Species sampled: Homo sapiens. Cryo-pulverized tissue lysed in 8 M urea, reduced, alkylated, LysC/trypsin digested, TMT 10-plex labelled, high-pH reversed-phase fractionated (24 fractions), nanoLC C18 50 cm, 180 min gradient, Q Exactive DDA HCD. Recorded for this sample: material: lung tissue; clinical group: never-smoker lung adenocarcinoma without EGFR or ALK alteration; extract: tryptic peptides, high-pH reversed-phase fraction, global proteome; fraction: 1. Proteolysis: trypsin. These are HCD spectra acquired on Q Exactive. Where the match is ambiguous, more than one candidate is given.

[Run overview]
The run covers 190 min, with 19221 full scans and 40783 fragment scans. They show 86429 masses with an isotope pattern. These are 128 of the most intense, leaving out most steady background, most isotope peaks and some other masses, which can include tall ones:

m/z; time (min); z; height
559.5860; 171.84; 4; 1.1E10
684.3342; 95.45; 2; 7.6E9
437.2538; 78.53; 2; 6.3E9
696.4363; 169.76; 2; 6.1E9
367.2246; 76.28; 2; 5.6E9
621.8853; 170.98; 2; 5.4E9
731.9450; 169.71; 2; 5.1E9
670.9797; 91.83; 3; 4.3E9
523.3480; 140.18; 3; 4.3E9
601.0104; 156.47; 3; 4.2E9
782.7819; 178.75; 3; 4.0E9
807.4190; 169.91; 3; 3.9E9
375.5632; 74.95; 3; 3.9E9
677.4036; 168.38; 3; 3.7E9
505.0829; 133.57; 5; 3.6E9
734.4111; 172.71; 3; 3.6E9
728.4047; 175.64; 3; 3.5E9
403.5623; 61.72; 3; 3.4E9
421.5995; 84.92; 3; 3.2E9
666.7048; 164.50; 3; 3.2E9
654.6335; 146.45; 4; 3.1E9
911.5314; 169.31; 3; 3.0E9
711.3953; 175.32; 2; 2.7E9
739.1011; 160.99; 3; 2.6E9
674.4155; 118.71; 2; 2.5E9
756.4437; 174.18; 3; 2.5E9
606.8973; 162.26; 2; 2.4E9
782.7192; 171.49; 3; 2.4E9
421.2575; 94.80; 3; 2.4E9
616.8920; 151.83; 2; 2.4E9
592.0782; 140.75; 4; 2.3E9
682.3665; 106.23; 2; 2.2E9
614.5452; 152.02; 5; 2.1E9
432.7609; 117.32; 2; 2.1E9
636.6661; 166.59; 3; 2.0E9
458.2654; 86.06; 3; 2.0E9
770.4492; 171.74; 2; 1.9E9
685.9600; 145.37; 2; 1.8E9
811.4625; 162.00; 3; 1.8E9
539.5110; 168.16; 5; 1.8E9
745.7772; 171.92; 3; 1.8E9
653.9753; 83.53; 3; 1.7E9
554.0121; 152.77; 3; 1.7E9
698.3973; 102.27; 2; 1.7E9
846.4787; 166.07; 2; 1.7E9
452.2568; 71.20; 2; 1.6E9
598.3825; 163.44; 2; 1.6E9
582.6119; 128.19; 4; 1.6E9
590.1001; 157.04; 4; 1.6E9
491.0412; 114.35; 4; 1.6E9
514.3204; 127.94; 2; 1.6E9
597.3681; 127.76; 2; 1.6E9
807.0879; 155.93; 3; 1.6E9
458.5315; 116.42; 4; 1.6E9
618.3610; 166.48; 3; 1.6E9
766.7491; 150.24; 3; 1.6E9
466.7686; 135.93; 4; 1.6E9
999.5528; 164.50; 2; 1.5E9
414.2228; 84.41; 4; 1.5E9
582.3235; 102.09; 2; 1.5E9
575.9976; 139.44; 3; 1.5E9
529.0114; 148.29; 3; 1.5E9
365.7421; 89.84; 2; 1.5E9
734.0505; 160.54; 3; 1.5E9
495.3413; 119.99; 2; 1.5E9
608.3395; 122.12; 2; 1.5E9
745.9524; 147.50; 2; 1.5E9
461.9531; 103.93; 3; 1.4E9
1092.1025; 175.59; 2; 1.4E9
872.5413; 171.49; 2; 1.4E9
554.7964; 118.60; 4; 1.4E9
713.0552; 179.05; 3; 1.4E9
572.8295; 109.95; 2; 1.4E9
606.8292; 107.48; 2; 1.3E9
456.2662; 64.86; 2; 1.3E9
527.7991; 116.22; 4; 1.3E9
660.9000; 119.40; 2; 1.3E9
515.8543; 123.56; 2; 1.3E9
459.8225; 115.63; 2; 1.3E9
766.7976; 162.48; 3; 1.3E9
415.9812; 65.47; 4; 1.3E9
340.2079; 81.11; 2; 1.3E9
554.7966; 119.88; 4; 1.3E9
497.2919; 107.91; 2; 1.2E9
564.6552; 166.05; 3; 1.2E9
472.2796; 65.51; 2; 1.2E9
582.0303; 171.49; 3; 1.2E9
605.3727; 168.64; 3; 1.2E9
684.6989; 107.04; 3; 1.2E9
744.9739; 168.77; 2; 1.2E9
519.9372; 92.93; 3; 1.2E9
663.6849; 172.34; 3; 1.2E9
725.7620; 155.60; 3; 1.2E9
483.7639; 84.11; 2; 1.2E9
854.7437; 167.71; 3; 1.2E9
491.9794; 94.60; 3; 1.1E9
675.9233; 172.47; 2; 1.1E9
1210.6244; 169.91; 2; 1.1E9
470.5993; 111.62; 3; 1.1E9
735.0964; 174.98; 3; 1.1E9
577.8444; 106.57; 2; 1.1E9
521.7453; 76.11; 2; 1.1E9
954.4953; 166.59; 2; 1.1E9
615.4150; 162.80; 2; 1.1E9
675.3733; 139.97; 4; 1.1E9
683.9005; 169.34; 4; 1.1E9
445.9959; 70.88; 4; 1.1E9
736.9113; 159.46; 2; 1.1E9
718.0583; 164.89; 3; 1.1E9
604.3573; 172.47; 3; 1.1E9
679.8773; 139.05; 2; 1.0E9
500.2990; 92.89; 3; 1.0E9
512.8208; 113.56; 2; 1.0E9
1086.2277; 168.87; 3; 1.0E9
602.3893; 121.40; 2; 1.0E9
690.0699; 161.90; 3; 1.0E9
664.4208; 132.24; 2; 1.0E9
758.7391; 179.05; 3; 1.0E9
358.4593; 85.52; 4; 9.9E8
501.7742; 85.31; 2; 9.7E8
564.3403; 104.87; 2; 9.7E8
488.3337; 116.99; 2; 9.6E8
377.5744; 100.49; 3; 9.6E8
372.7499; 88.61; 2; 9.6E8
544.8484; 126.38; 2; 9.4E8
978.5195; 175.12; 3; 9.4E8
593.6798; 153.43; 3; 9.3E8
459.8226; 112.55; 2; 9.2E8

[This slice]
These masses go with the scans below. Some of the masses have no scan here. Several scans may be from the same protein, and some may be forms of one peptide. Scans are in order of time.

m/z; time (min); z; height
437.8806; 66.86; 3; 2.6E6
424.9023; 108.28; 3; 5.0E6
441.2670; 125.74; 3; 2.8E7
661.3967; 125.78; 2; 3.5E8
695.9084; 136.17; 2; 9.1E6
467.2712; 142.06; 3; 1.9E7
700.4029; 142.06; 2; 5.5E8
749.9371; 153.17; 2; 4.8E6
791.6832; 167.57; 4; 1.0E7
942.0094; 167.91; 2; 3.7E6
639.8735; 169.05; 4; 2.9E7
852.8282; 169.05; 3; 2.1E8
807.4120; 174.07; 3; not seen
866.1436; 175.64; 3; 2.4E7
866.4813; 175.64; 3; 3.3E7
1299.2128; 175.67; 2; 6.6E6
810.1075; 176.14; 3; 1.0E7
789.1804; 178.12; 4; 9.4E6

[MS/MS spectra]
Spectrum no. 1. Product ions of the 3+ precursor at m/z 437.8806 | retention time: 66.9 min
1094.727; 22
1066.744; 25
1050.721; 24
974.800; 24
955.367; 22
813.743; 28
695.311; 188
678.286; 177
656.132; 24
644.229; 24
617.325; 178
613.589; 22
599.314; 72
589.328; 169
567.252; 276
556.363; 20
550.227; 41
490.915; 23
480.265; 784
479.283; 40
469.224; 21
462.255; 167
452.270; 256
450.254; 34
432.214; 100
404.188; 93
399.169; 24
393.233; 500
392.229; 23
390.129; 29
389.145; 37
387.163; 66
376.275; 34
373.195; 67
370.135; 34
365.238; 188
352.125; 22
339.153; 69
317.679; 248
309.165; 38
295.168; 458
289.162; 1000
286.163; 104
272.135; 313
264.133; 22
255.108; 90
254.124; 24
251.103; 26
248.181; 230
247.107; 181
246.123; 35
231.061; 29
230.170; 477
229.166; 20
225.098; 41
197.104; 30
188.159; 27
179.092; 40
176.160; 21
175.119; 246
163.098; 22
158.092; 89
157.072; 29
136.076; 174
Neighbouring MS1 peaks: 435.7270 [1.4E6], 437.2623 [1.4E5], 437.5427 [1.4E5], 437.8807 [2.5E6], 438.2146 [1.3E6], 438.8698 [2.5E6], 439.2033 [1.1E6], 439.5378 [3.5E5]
Peaks accounted for:
175.119  y1
289.162  y2
404.188  y3
567.252  y4
695.311  y5
393.233  b1
480.265  b2
617.325  b3
309.165  b3++
373.195  b4++
158.092  y1-NH3
272.135  y2-NH3
387.163  y3-NH3
550.227  y4-NH3
678.286  y5-NH3
339.153  y5-H2O++
462.255  b2-H2O
599.314  b3-H2O
365.238  a1
452.270  a2
589.328  a3
197.104  internal-SH-CO
225.098  internal-SH
136.076  immonium Y
230.170  cleaved tag
Interpretation: [TMT6plex]-YSHQYDNR, probability 99%
Source protein: Zinc finger FYVE domain-containing protein 1 (ZFYVE1, Q9HBF4)

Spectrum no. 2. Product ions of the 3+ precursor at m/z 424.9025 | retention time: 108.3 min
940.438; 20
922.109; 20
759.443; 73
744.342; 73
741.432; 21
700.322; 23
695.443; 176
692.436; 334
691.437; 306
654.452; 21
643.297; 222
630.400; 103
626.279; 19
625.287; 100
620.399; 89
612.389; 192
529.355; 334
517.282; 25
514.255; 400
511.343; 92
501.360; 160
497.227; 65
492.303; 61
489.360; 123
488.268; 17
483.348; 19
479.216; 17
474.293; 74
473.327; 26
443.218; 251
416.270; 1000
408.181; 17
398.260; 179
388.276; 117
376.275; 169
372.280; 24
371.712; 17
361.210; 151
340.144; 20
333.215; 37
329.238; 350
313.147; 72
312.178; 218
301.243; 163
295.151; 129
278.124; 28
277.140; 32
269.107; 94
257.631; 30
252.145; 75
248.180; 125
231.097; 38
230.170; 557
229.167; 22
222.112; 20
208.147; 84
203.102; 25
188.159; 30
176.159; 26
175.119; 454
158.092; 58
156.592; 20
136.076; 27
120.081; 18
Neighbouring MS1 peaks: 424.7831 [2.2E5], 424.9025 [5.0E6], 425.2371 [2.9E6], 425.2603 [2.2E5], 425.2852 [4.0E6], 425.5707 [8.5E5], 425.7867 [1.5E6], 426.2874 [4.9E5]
Peaks accounted for:
175.119  y1
312.178  y2
156.592  y2++
443.218  y3
222.112  y3++
514.255  y4
257.631  y4++
643.297  y5
744.342  y6
329.238  b1
416.270  b2
529.355  b3
630.400  b4
759.443  b5
158.092  y1-NH3
295.151  y2-NH3
497.227  y4-NH3
625.287  y5-H2O
313.147  y5-H2O++
398.260  b2-H2O
511.343  b3-H2O
612.389  b4-H2O
741.432  b5-H2O
301.243  a1
388.276  a2
501.360  a3
203.102  internal-TE-CO
231.097  internal-TE
269.107  internal-MH
340.144  internal-AMH
230.170  cleaved tag
Interpretation: [TMT6plex]-VSITEAMHR, probability 99%
Source protein: Plectin (PLEC, Q15149)

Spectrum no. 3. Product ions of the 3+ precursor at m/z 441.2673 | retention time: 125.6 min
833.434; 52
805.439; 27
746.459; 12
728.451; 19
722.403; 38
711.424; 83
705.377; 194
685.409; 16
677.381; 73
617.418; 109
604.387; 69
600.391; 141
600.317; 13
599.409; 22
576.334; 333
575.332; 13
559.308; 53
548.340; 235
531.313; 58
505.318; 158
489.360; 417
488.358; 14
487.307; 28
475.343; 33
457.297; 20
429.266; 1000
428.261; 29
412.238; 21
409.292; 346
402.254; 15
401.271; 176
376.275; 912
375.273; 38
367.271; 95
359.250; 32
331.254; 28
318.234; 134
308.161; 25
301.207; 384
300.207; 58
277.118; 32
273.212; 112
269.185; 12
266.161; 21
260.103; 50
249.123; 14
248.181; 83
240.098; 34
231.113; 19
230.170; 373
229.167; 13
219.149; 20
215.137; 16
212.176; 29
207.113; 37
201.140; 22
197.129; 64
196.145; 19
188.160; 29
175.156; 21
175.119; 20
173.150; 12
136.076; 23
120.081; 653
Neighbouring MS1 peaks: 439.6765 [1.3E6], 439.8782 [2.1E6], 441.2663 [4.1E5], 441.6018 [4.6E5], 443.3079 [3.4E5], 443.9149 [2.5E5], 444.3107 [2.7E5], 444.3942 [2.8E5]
Peaks accounted for:
376.275  y1
489.360  y2
617.418  y3
746.459  y4
301.207  b1
429.266  b2
576.334  b3
705.377  b4
833.434  b5
359.250  y1-NH3
599.409  y3-H2O
600.391  y3-NH3
728.451  y4-H2O
412.238  b2-NH3
559.308  b3-NH3
273.212  a1
401.271  a2
548.340  a3
677.381  a4
805.439  a5
249.123  internal-FE-CO
277.118  internal-FE
120.081  immonium F
230.170  cleaved tag
Interpretation: [TMT6plex]-AQFEQLK[TMT6plex], probability 98%
Source protein: Plectin (PLEC, Q15149)

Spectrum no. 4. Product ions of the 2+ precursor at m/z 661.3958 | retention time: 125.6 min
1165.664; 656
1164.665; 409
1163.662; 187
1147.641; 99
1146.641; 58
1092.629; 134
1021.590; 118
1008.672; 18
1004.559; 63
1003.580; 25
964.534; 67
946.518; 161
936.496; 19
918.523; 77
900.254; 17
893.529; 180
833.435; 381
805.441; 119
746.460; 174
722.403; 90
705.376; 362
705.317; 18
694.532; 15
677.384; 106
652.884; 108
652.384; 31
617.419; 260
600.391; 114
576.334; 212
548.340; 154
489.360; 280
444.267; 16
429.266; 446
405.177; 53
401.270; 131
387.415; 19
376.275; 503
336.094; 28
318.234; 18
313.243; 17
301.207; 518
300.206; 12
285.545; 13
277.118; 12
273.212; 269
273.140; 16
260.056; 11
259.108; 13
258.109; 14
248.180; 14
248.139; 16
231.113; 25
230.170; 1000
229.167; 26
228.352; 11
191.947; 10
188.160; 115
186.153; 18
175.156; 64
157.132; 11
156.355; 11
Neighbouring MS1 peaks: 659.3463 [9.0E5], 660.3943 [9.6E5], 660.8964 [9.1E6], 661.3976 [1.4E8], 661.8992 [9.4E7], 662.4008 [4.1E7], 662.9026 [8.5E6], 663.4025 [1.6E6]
Same neutral mass as scan 3, in a different charge state and at about the same time. Shared peaks include that scan's b2, b3, b4, b5, y1, y2, y3 and y4.
Peaks accounted for:
376.275  y1
489.360  y2
617.419  y3
746.460  y4
893.529  y5
1021.590  y6
301.207  b1
429.266  b2
576.334  b3
705.376  b4
833.435  b5
946.518  b6
600.391  y3-NH3
1003.580  y6-H2O
1004.559  y6-NH3
273.212  a1
401.270  a2
548.340  a3
677.384  a4
805.441  a5
918.523  a6
652.884  parent-NH3++
258.109  internal-EQ
259.108  internal-FE-H2O
277.118  internal-FE
405.177  internal-QFE
230.170  cleaved tag
Interpretation: [TMT6plex]-AQFEQLK[TMT6plex], probability 99%
Source protein: Plectin (PLEC, Q15149)

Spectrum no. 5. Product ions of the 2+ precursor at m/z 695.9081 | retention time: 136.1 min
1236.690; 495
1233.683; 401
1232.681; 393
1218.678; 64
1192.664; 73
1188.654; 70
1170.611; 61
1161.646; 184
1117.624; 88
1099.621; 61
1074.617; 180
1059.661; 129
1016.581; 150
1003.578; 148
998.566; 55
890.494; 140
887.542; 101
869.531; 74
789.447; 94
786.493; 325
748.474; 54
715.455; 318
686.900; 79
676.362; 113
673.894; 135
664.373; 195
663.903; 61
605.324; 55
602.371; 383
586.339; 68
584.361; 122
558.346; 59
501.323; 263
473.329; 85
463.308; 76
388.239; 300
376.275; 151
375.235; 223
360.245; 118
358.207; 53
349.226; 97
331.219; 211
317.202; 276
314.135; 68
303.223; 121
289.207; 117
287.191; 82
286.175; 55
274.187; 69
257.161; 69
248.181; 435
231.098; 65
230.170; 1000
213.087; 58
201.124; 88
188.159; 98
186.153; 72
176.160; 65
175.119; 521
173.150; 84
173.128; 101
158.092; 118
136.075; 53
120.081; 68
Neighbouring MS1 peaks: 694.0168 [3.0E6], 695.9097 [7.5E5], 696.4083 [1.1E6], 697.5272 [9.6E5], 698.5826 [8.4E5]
Peaks accounted for:
175.119  y1
274.187  y2
375.235  y3
605.324  y5
676.362  y6
789.447  y7
890.494  y8
1003.578  y9
1074.617  y10
317.202  b1
388.239  b2
501.323  b3
602.371  b4
715.455  b5
786.493  b6
887.542  b7
1016.581  b8
1117.624  b9
158.092  y1-NH3
257.161  y2-NH3
358.207  y3-NH3
584.361  b4-H2O
869.531  b7-H2O
998.566  b8-H2O
1099.621  b9-H2O
289.207  a1
360.245  a2
473.329  a3
686.900  parent-H2O++
173.128  internal-TV-CO
201.124  internal-TV
213.087  internal-TE-H2O
231.098  internal-TE
286.175  internal-ALT
230.170  cleaved tag
Interpretation: [TMT6plex]-SALTLATETVR, probability 99%
Source protein: T-complex protein 1 subunit delta (CCT4, P50991)

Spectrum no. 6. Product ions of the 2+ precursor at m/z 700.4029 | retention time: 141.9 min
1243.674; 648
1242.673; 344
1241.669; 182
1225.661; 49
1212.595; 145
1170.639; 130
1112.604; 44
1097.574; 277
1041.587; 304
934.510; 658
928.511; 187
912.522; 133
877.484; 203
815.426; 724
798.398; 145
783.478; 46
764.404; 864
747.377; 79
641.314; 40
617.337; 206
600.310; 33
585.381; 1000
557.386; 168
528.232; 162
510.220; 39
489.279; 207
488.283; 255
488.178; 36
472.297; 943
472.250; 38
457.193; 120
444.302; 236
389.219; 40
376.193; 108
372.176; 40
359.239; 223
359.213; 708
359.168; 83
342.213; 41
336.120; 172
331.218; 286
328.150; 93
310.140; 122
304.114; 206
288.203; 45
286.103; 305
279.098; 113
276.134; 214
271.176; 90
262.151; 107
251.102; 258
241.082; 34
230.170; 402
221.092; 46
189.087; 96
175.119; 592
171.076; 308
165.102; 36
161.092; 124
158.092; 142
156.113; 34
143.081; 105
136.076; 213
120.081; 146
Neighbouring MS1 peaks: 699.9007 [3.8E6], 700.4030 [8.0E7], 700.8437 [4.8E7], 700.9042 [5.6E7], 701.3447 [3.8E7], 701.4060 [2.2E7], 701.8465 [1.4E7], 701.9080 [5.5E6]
Peaks accounted for:
175.119  y1
288.203  y2
359.239  y3
488.283  y4
815.426  y7
928.511  y8
359.213  b1
472.297  b2
585.381  b3
783.478  b5
912.522  b6
1112.604  b8
158.092  y1-NH3
271.176  y2-NH3
342.213  y3-NH3
798.398  y7-NH3
331.218  a1
444.302  a2
557.386  a3
310.140  internal-PTE-H2O
328.150  internal-PTE
457.193  internal-PTEE
528.232  internal-PTEEA
641.314  internal-PTEEAL
230.170  cleaved tag
Interpretation: [TMT6plex]-ELIPTEEALR, probability 99%
Source protein: Plectin (PLEC, Q15149)

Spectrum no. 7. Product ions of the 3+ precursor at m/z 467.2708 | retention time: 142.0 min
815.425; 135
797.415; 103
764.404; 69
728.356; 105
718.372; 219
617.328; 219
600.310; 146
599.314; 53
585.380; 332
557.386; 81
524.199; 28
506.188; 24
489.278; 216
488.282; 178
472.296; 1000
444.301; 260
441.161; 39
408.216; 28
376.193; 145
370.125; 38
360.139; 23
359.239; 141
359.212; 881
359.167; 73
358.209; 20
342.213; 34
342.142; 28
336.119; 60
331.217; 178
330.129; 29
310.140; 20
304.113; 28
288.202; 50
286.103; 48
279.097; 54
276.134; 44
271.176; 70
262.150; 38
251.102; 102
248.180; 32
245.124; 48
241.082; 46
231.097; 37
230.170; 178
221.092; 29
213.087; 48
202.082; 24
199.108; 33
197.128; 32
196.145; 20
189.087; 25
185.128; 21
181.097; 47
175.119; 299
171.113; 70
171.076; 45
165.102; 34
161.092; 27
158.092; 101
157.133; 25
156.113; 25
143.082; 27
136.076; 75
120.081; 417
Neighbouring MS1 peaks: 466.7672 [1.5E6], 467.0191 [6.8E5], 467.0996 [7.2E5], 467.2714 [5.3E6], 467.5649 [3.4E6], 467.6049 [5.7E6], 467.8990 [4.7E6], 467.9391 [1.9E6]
Same neutral mass as scan 6, in a different charge state and at about the same time. Recurring here: scan 6's b1, b2, b3, y1, y2, y3, y4 and y7.
Peaks accounted for:
175.119  y1
288.202  y2
359.239  y3
488.282  y4
617.328  y5
718.372  y6
815.425  y7
408.216  y7++
359.212  b1
472.296  b2
585.380  b3
158.092  y1-NH3
271.176  y2-NH3
342.213  y3-NH3
599.314  y5-H2O
797.415  y7-H2O
331.217  a1
444.301  a2
557.386  a3
157.133  internal-AL-CO
171.113  internal-PT-CO
181.097  internal-PT-H2O
185.128  internal-AL
199.108  internal-PT
213.087  internal-TE-H2O
231.097  internal-TE
330.129  internal-EEA
360.139  internal-TEE
230.170  cleaved tag
Interpretation: [TMT6plex]-ELIPTEEALR, probability 99%
Source protein: Plectin (PLEC, Q15149)

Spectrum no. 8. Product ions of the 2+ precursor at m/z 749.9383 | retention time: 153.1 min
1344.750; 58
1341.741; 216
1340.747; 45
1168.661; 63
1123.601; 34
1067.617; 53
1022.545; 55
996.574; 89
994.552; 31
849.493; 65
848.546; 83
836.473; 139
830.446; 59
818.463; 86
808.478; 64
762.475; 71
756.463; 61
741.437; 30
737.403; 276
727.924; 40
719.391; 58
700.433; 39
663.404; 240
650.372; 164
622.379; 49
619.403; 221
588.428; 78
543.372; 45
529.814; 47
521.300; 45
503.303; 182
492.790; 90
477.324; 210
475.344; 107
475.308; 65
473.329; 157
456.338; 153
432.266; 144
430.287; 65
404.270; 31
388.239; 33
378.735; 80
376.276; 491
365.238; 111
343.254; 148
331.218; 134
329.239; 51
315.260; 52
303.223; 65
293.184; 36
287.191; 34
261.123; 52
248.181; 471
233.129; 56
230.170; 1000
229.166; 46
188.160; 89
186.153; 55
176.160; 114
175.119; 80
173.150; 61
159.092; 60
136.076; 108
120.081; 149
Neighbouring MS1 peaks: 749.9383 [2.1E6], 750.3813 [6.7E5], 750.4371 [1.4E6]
Peaks accounted for:
376.276  y1
477.324  y2
663.404  y3
762.475  y4
996.574  y6
1067.617  y7
1168.661  y8
331.218  b1
432.266  b2
503.303  b3
650.372  b4
737.403  b5
836.473  b6
1022.545  b7
1123.601  b8
719.391  b5-H2O
818.463  b6-H2O
303.223  a1
404.270  a2
475.308  a3
622.379  a4
808.478  a6
994.552  a7
120.081  immonium F
159.092  immonium W
230.170  cleaved tag
Interpretation: [TMT6plex]-TTAFSVWTK[TMT6plex], probability 99%
Source protein: Endosome/lysosome-associated apoptosis and autophagy regulator 1 (ELAPOR1, Q6UXG2)

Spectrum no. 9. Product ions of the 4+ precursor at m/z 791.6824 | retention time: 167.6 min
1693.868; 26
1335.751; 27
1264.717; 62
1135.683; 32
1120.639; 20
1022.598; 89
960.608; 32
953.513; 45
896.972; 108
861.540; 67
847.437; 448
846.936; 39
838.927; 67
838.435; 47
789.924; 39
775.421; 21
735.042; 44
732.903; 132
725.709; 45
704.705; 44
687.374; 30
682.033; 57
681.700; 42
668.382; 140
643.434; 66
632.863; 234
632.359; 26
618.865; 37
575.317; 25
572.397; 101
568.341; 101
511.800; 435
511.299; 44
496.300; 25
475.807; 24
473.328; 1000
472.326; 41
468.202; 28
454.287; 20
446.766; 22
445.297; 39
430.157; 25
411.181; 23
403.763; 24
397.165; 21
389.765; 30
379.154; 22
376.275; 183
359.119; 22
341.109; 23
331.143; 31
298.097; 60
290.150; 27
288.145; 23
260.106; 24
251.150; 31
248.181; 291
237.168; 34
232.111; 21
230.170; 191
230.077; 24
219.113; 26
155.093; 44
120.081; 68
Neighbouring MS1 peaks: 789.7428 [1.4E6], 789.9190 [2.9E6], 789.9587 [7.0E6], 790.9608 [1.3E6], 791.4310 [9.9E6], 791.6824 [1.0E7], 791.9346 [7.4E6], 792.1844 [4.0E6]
Peaks accounted for: nothing assigned
Interpretation: no peptide assigned

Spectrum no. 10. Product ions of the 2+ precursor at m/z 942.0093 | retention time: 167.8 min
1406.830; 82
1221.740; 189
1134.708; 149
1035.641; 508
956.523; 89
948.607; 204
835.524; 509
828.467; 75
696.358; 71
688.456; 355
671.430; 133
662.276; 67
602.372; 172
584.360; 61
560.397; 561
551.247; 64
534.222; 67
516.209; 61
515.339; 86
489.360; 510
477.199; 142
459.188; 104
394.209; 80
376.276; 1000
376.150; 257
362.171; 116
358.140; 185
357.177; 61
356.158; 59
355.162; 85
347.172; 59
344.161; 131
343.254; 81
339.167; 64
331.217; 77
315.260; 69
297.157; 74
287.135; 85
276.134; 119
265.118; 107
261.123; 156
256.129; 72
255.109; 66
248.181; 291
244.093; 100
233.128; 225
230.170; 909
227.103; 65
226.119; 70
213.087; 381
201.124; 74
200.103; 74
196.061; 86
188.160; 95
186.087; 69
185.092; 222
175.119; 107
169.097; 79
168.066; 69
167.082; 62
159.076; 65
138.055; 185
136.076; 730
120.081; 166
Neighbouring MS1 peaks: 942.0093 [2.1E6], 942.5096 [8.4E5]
Peaks accounted for:
376.276  y1
489.360  y2
560.397  y3
688.456  y4
835.524  y5
948.607  y6
1035.641  y7
1134.708  y8
1221.740  y9
1406.830  y11
213.087  b2
376.150  b3
477.199  b4
534.222  b5
662.276  b6
671.430  y4-NH3
602.372  y9-H2O++
358.140  b3-H2O
459.188  b4-H2O
516.209  b5-H2O
185.092  a2
159.076  internal-TG
186.087  internal-GQ
200.103  internal-QA
201.124  internal-SL
233.128  internal-PY-CO
261.123  internal-PY
265.118  internal-YT
276.134  internal-FQ
287.135  internal-TGQ
344.161  internal-PYT-H2O
347.172  internal-FQA
362.171  internal-PYT
120.081  immonium F
136.076  immonium Y
230.170  cleaved tag
Interpretation: DPYTGQSVSLFQALK[TMT6plex], probability 99%
Source protein: Plectin (PLEC, Q15149)

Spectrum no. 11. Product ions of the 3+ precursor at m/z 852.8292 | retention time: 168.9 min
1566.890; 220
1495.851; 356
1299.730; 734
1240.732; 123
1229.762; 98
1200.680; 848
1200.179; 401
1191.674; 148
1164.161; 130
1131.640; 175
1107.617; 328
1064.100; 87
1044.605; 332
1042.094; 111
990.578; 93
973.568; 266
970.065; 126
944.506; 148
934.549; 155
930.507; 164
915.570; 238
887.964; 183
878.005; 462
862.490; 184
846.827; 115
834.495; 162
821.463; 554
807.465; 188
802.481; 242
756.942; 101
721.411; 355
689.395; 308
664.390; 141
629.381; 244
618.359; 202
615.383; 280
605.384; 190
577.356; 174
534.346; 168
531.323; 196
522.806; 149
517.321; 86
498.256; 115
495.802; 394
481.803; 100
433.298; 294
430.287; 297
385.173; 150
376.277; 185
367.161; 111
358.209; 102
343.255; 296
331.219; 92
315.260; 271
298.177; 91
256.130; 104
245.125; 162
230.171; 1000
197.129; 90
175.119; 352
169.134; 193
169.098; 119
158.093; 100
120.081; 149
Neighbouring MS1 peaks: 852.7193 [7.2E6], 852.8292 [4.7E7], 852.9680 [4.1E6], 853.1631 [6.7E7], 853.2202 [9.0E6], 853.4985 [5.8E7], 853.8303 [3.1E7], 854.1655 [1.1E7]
Peaks accounted for:
175.119  y1
531.323  y5
618.359  y6
689.395  y7
802.481  y8
915.570  y9
1044.605  y10
522.806  y10++
1131.640  y11
1299.730  y13
1495.851  y15
1566.890  y16
1064.100  y21++
1107.617  y22++
343.255  b1
430.287  b2
577.356  b3
664.390  b4
721.411  b5
834.495  b6
495.802  b7++
629.381  b10++
756.942  b13++
821.463  b14++
878.005  b15++
934.549  b16++
970.065  b17++
1042.094  b19++
158.093  y1-NH3
245.125  y2-NH3
358.209  y3-NH3
973.568  b7-NH3
1240.732  b10-NH3
315.260  a1
846.827  parent-H2O+++
169.098  internal-AP
169.134  internal-PV-CO
197.129  internal-PV
256.130  internal-PAS
385.173  internal-PASE
498.256  internal-PASEL
120.081  immonium F
230.171  cleaved tag
Interpretation: [TMT6plex]-LSFSGLRAPVPASELLASGVLSR, probability 99%
Source protein: Plectin (PLEC, Q15149)

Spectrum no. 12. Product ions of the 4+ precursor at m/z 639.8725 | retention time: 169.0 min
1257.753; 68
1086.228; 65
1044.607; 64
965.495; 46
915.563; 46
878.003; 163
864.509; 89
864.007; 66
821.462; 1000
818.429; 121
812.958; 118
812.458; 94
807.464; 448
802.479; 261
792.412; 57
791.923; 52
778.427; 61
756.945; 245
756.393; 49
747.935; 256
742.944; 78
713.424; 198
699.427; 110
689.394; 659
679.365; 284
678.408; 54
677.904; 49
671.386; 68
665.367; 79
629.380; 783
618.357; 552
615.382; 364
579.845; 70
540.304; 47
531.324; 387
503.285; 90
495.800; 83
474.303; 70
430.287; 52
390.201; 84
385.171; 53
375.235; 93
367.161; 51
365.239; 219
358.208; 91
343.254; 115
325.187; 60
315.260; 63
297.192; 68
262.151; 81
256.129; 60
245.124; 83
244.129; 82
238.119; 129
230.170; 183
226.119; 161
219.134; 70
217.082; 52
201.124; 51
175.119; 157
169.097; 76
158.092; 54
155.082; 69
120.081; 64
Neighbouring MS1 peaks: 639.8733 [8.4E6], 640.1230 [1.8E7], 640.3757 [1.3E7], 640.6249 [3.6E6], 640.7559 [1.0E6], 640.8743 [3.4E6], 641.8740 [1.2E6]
The same neutral mass as scan 11, at another charge and at about the same time. The peaks in common include scan 11's b15++, y1, y5, y6, y7, y8, y9 and y10.
Peaks accounted for:
175.119  y1
262.151  y2
375.235  y3
474.303  y4
531.324  y5
618.357  y6
689.394  y7
802.479  y8
915.563  y9
1044.607  y10
343.254  b1
430.287  b2
495.800  b7++
579.845  b9++
1257.753  b10
629.380  b10++
677.904  b11++
713.424  b12++
756.945  b13++
821.462  b14++
878.003  b15++
158.092  y1-NH3
245.124  y2-NH3
358.208  y3-NH3
671.386  y7-H2O
747.935  b13-H2O++
812.458  b14-H2O++
315.260  a1
169.097  internal-AP
201.124  internal-LS
217.082  internal-SE
226.119  internal-SGV-H2O
238.119  internal-PAS-H2O
244.129  internal-SGV
256.129  internal-PAS
385.171  internal-PASE
120.081  immonium F
230.170  cleaved tag
678.408  b11++ iso1
812.958  b14-H2O++ iso1
Interpretation: [TMT6plex]-LSFSGLRAPVPASELLASGVLSR, probability 99%
Source protein: Plectin (PLEC, Q15149)

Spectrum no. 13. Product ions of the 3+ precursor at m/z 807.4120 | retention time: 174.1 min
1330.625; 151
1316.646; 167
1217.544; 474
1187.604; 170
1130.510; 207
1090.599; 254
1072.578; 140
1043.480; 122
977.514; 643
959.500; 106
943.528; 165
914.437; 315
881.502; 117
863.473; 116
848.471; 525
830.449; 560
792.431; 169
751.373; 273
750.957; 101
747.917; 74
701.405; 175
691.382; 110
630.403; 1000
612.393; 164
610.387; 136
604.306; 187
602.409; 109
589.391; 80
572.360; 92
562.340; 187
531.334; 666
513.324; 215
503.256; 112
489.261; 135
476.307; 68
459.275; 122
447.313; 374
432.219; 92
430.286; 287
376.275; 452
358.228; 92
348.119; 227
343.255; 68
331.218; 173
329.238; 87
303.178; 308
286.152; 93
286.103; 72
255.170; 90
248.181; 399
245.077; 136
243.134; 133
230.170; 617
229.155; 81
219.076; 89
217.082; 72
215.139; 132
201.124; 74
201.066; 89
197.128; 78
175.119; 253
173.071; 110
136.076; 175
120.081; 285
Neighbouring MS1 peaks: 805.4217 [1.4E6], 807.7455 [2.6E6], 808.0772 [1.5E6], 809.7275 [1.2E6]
Peaks accounted for:
175.119  y1
303.178  y2
432.219  y3
503.256  y4
604.306  y5
751.373  y6
914.437  y7
1043.480  y8
1130.510  y9
1217.544  y10
1330.625  y11
331.218  b1
430.286  b2
531.334  b3
630.403  b4
848.471  b5
977.514  b6
1090.599  b7
286.152  y2-NH3
513.324  b3-H2O
612.393  b4-H2O
959.500  b6-H2O
1072.578  b7-H2O
602.409  a4
201.124  internal-VT
215.139  internal-EL-CO
217.082  internal-SE
243.134  internal-EL
348.119  internal-W[Dioxidation]E
120.081  immonium F
136.076  immonium Y
230.170  cleaved tag
Interpretation: [TMT6plex]-TVTVW[Dioxidation]ELISSEYFTAEQR, probability 90%
Source protein: Plectin (PLEC, Q15149)

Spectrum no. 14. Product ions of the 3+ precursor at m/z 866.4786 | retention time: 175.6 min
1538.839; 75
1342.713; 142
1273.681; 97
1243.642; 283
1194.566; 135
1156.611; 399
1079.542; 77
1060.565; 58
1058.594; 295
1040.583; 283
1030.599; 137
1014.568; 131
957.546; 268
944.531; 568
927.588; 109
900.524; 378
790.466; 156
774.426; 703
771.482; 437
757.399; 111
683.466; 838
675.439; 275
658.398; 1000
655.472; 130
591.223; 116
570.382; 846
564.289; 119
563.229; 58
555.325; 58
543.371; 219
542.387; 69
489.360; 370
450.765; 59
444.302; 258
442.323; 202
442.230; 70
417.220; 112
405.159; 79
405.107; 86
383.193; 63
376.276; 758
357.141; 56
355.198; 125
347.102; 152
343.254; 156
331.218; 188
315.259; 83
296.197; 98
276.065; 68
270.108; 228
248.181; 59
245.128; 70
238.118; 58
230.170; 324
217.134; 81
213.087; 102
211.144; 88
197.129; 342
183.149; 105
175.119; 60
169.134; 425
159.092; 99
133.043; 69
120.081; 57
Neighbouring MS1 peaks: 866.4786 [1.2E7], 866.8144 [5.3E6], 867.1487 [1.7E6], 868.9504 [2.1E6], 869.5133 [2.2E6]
Peaks accounted for:
175.119  y1
417.220  y4
564.289  y5
774.426  y7
944.531  y9
1156.611  y11
1243.642  y12
1342.713  y13
1538.839  y15
331.218  b1
444.302  b2
543.371  b3
658.398  b4
771.482  b5
900.524  b6
957.546  b7
1058.594  b8
757.399  y7-NH3
1040.583  b8-H2O
1030.599  a8
169.134  internal-PV-CO
183.149  internal-LP-CO
197.129  internal-PV
211.144  internal-LP
213.087  internal-PD
270.108  internal-PDG
296.197  internal-PVV
355.198  internal-GTPV
357.141  internal-SPDG
383.193  internal-PDGL
120.081  immonium F
230.170  cleaved tag
Interpretation: [TMT6plex]-TIVDLEGTPVVSPDGLPLFGQGR picked at isotope +1, probability 99%
Source protein: Fibronectin type III domain-containing protein 1 (FNDC1, Q4ZHG4)

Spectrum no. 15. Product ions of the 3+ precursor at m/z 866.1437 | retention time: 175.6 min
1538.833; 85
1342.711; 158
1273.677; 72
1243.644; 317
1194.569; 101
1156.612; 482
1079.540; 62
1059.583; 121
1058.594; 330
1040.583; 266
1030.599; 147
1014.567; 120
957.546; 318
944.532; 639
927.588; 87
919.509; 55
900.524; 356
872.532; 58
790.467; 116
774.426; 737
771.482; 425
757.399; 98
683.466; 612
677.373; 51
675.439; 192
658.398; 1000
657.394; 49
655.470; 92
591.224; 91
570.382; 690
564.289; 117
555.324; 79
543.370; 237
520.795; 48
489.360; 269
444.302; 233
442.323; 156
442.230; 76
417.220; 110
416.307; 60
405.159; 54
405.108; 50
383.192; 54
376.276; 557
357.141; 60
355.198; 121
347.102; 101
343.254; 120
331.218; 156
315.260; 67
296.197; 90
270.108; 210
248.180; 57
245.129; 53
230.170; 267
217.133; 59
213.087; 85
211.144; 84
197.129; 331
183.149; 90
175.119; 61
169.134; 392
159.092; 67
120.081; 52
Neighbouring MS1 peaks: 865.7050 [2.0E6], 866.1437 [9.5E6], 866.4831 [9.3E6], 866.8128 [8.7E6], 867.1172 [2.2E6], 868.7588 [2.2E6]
Peaks accounted for:
175.119  y1
417.220  y4
564.289  y5
677.373  y6
774.426  y7
944.532  y9
1156.612  y11
1243.644  y12
1342.711  y13
1538.833  y15
331.218  b1
444.302  b2
543.370  b3
658.398  b4
771.482  b5
900.524  b6
957.546  b7
1058.594  b8
757.399  y7-NH3
1040.583  b8-H2O
416.307  a2
872.532  a6
1030.599  a8
169.134  internal-PV-CO
183.149  internal-LP-CO
197.129  internal-PV
211.144  internal-LP
213.087  internal-PD
270.108  internal-PDG
296.197  internal-PVV
355.198  internal-GTPV
357.141  internal-SPDG
383.192  internal-PDGL
120.081  immonium F
230.170  cleaved tag
Interpretation: [TMT6plex]-TIVDLEGTPVVSPDGLPLFGQGR, probability 99%
Source protein: Fibronectin type III domain-containing protein 1 (FNDC1, Q4ZHG4)

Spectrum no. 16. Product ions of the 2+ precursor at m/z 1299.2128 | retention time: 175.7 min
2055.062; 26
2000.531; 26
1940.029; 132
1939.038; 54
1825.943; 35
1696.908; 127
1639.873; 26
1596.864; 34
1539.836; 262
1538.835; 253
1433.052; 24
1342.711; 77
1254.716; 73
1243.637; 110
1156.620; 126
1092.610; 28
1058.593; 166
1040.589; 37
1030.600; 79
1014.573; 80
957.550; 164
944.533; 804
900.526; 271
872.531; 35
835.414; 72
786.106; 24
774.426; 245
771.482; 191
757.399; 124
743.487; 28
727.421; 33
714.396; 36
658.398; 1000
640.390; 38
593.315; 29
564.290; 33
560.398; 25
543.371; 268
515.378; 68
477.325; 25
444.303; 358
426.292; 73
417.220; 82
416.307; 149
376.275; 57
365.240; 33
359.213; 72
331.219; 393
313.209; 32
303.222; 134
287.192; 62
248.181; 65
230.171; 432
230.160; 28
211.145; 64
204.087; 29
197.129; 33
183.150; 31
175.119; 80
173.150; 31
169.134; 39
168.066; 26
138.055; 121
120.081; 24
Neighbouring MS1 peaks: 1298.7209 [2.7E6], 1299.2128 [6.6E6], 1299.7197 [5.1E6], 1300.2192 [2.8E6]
Peaks accounted for:
175.119  y1
417.220  y4
564.290  y5
774.426  y7
944.533  y9
1156.620  y11
1243.637  y12
1342.711  y13
1538.835  y15
1639.873  y16
1696.908  y17
1825.943  y18
1939.038  y19
331.219  b1
444.303  b2
543.371  b3
658.398  b4
771.482  b5
900.526  b6
957.550  b7
1058.593  b8
1254.716  b10
757.399  y7-NH3
426.292  b2-H2O
640.390  b4-H2O
1040.589  b8-H2O
303.222  a1
416.307  a2
515.378  a3
743.487  a5
872.531  a6
1030.600  a8
169.134  internal-PV-CO
183.150  internal-LP-CO
197.129  internal-PV
211.145  internal-LP
120.081  immonium F
230.171  cleaved tag
1539.836  y15 iso1
1940.029  y19 iso1
Interpretation: [TMT6plex]-TIVDLEGTPVVSPDGLPLFGQGR picked at isotope +1, probability 99%
Source protein: Fibronectin type III domain-containing protein 1 (FNDC1, Q4ZHG4)

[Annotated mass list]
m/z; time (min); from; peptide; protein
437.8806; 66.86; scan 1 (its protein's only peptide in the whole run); [TMT6plex]-YSHQYDNR; ZFYVE1 (rests on one peptide)
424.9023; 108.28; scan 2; [TMT6plex]-VSITEAMHR; PLEC
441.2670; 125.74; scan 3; [TMT6plex]-AQFEQLK[TMT6plex]; PLEC
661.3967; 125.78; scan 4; [TMT6plex]-AQFEQLK[TMT6plex]; PLEC
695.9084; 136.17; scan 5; [TMT6plex]-SALTLATETVR; CCT4
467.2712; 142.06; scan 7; [TMT6plex]-ELIPTEEALR; PLEC
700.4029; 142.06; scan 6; [TMT6plex]-ELIPTEEALR; PLEC
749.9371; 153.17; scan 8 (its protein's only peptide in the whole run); [TMT6plex]-TTAFSVWTK[TMT6plex]; ELAPOR1 (rests on one peptide)
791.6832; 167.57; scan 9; unknown; -
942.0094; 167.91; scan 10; DPYTGQSVSLFQALK[TMT6plex]; PLEC
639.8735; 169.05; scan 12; [TMT6plex]-LSFSGLRAPVPASELLASGVLSR; PLEC
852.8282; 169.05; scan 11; [TMT6plex]-LSFSGLRAPVPASELLASGVLSR; PLEC
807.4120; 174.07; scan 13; [TMT6plex]-TVTVW[Dioxidation]ELISSEYFTAEQR; PLEC
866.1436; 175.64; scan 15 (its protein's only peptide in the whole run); [TMT6plex]-TIVDLEGTPVVSPDGLPLFGQGR; FNDC1 (rests on one peptide)
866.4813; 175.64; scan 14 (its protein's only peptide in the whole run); [TMT6plex]-TIVDLEGTPVVSPDGLPLFGQGR picked at isotope +1; FNDC1 (rests on one peptide)
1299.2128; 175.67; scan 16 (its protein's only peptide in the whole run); [TMT6plex]-TIVDLEGTPVVSPDGLPLFGQGR picked at isotope +1; FNDC1 (rests on one peptide)
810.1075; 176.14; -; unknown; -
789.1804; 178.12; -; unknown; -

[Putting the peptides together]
- Scans 2, 3, 4, 6, 7, 10, 11, 12 and 13: 6 peptides of Plectin (PLEC, Q15149). These scans cover residues 3244-3258, 3387-3404, 3440-3469, 3926-3935 and 4429-4437 of its 4684 residues.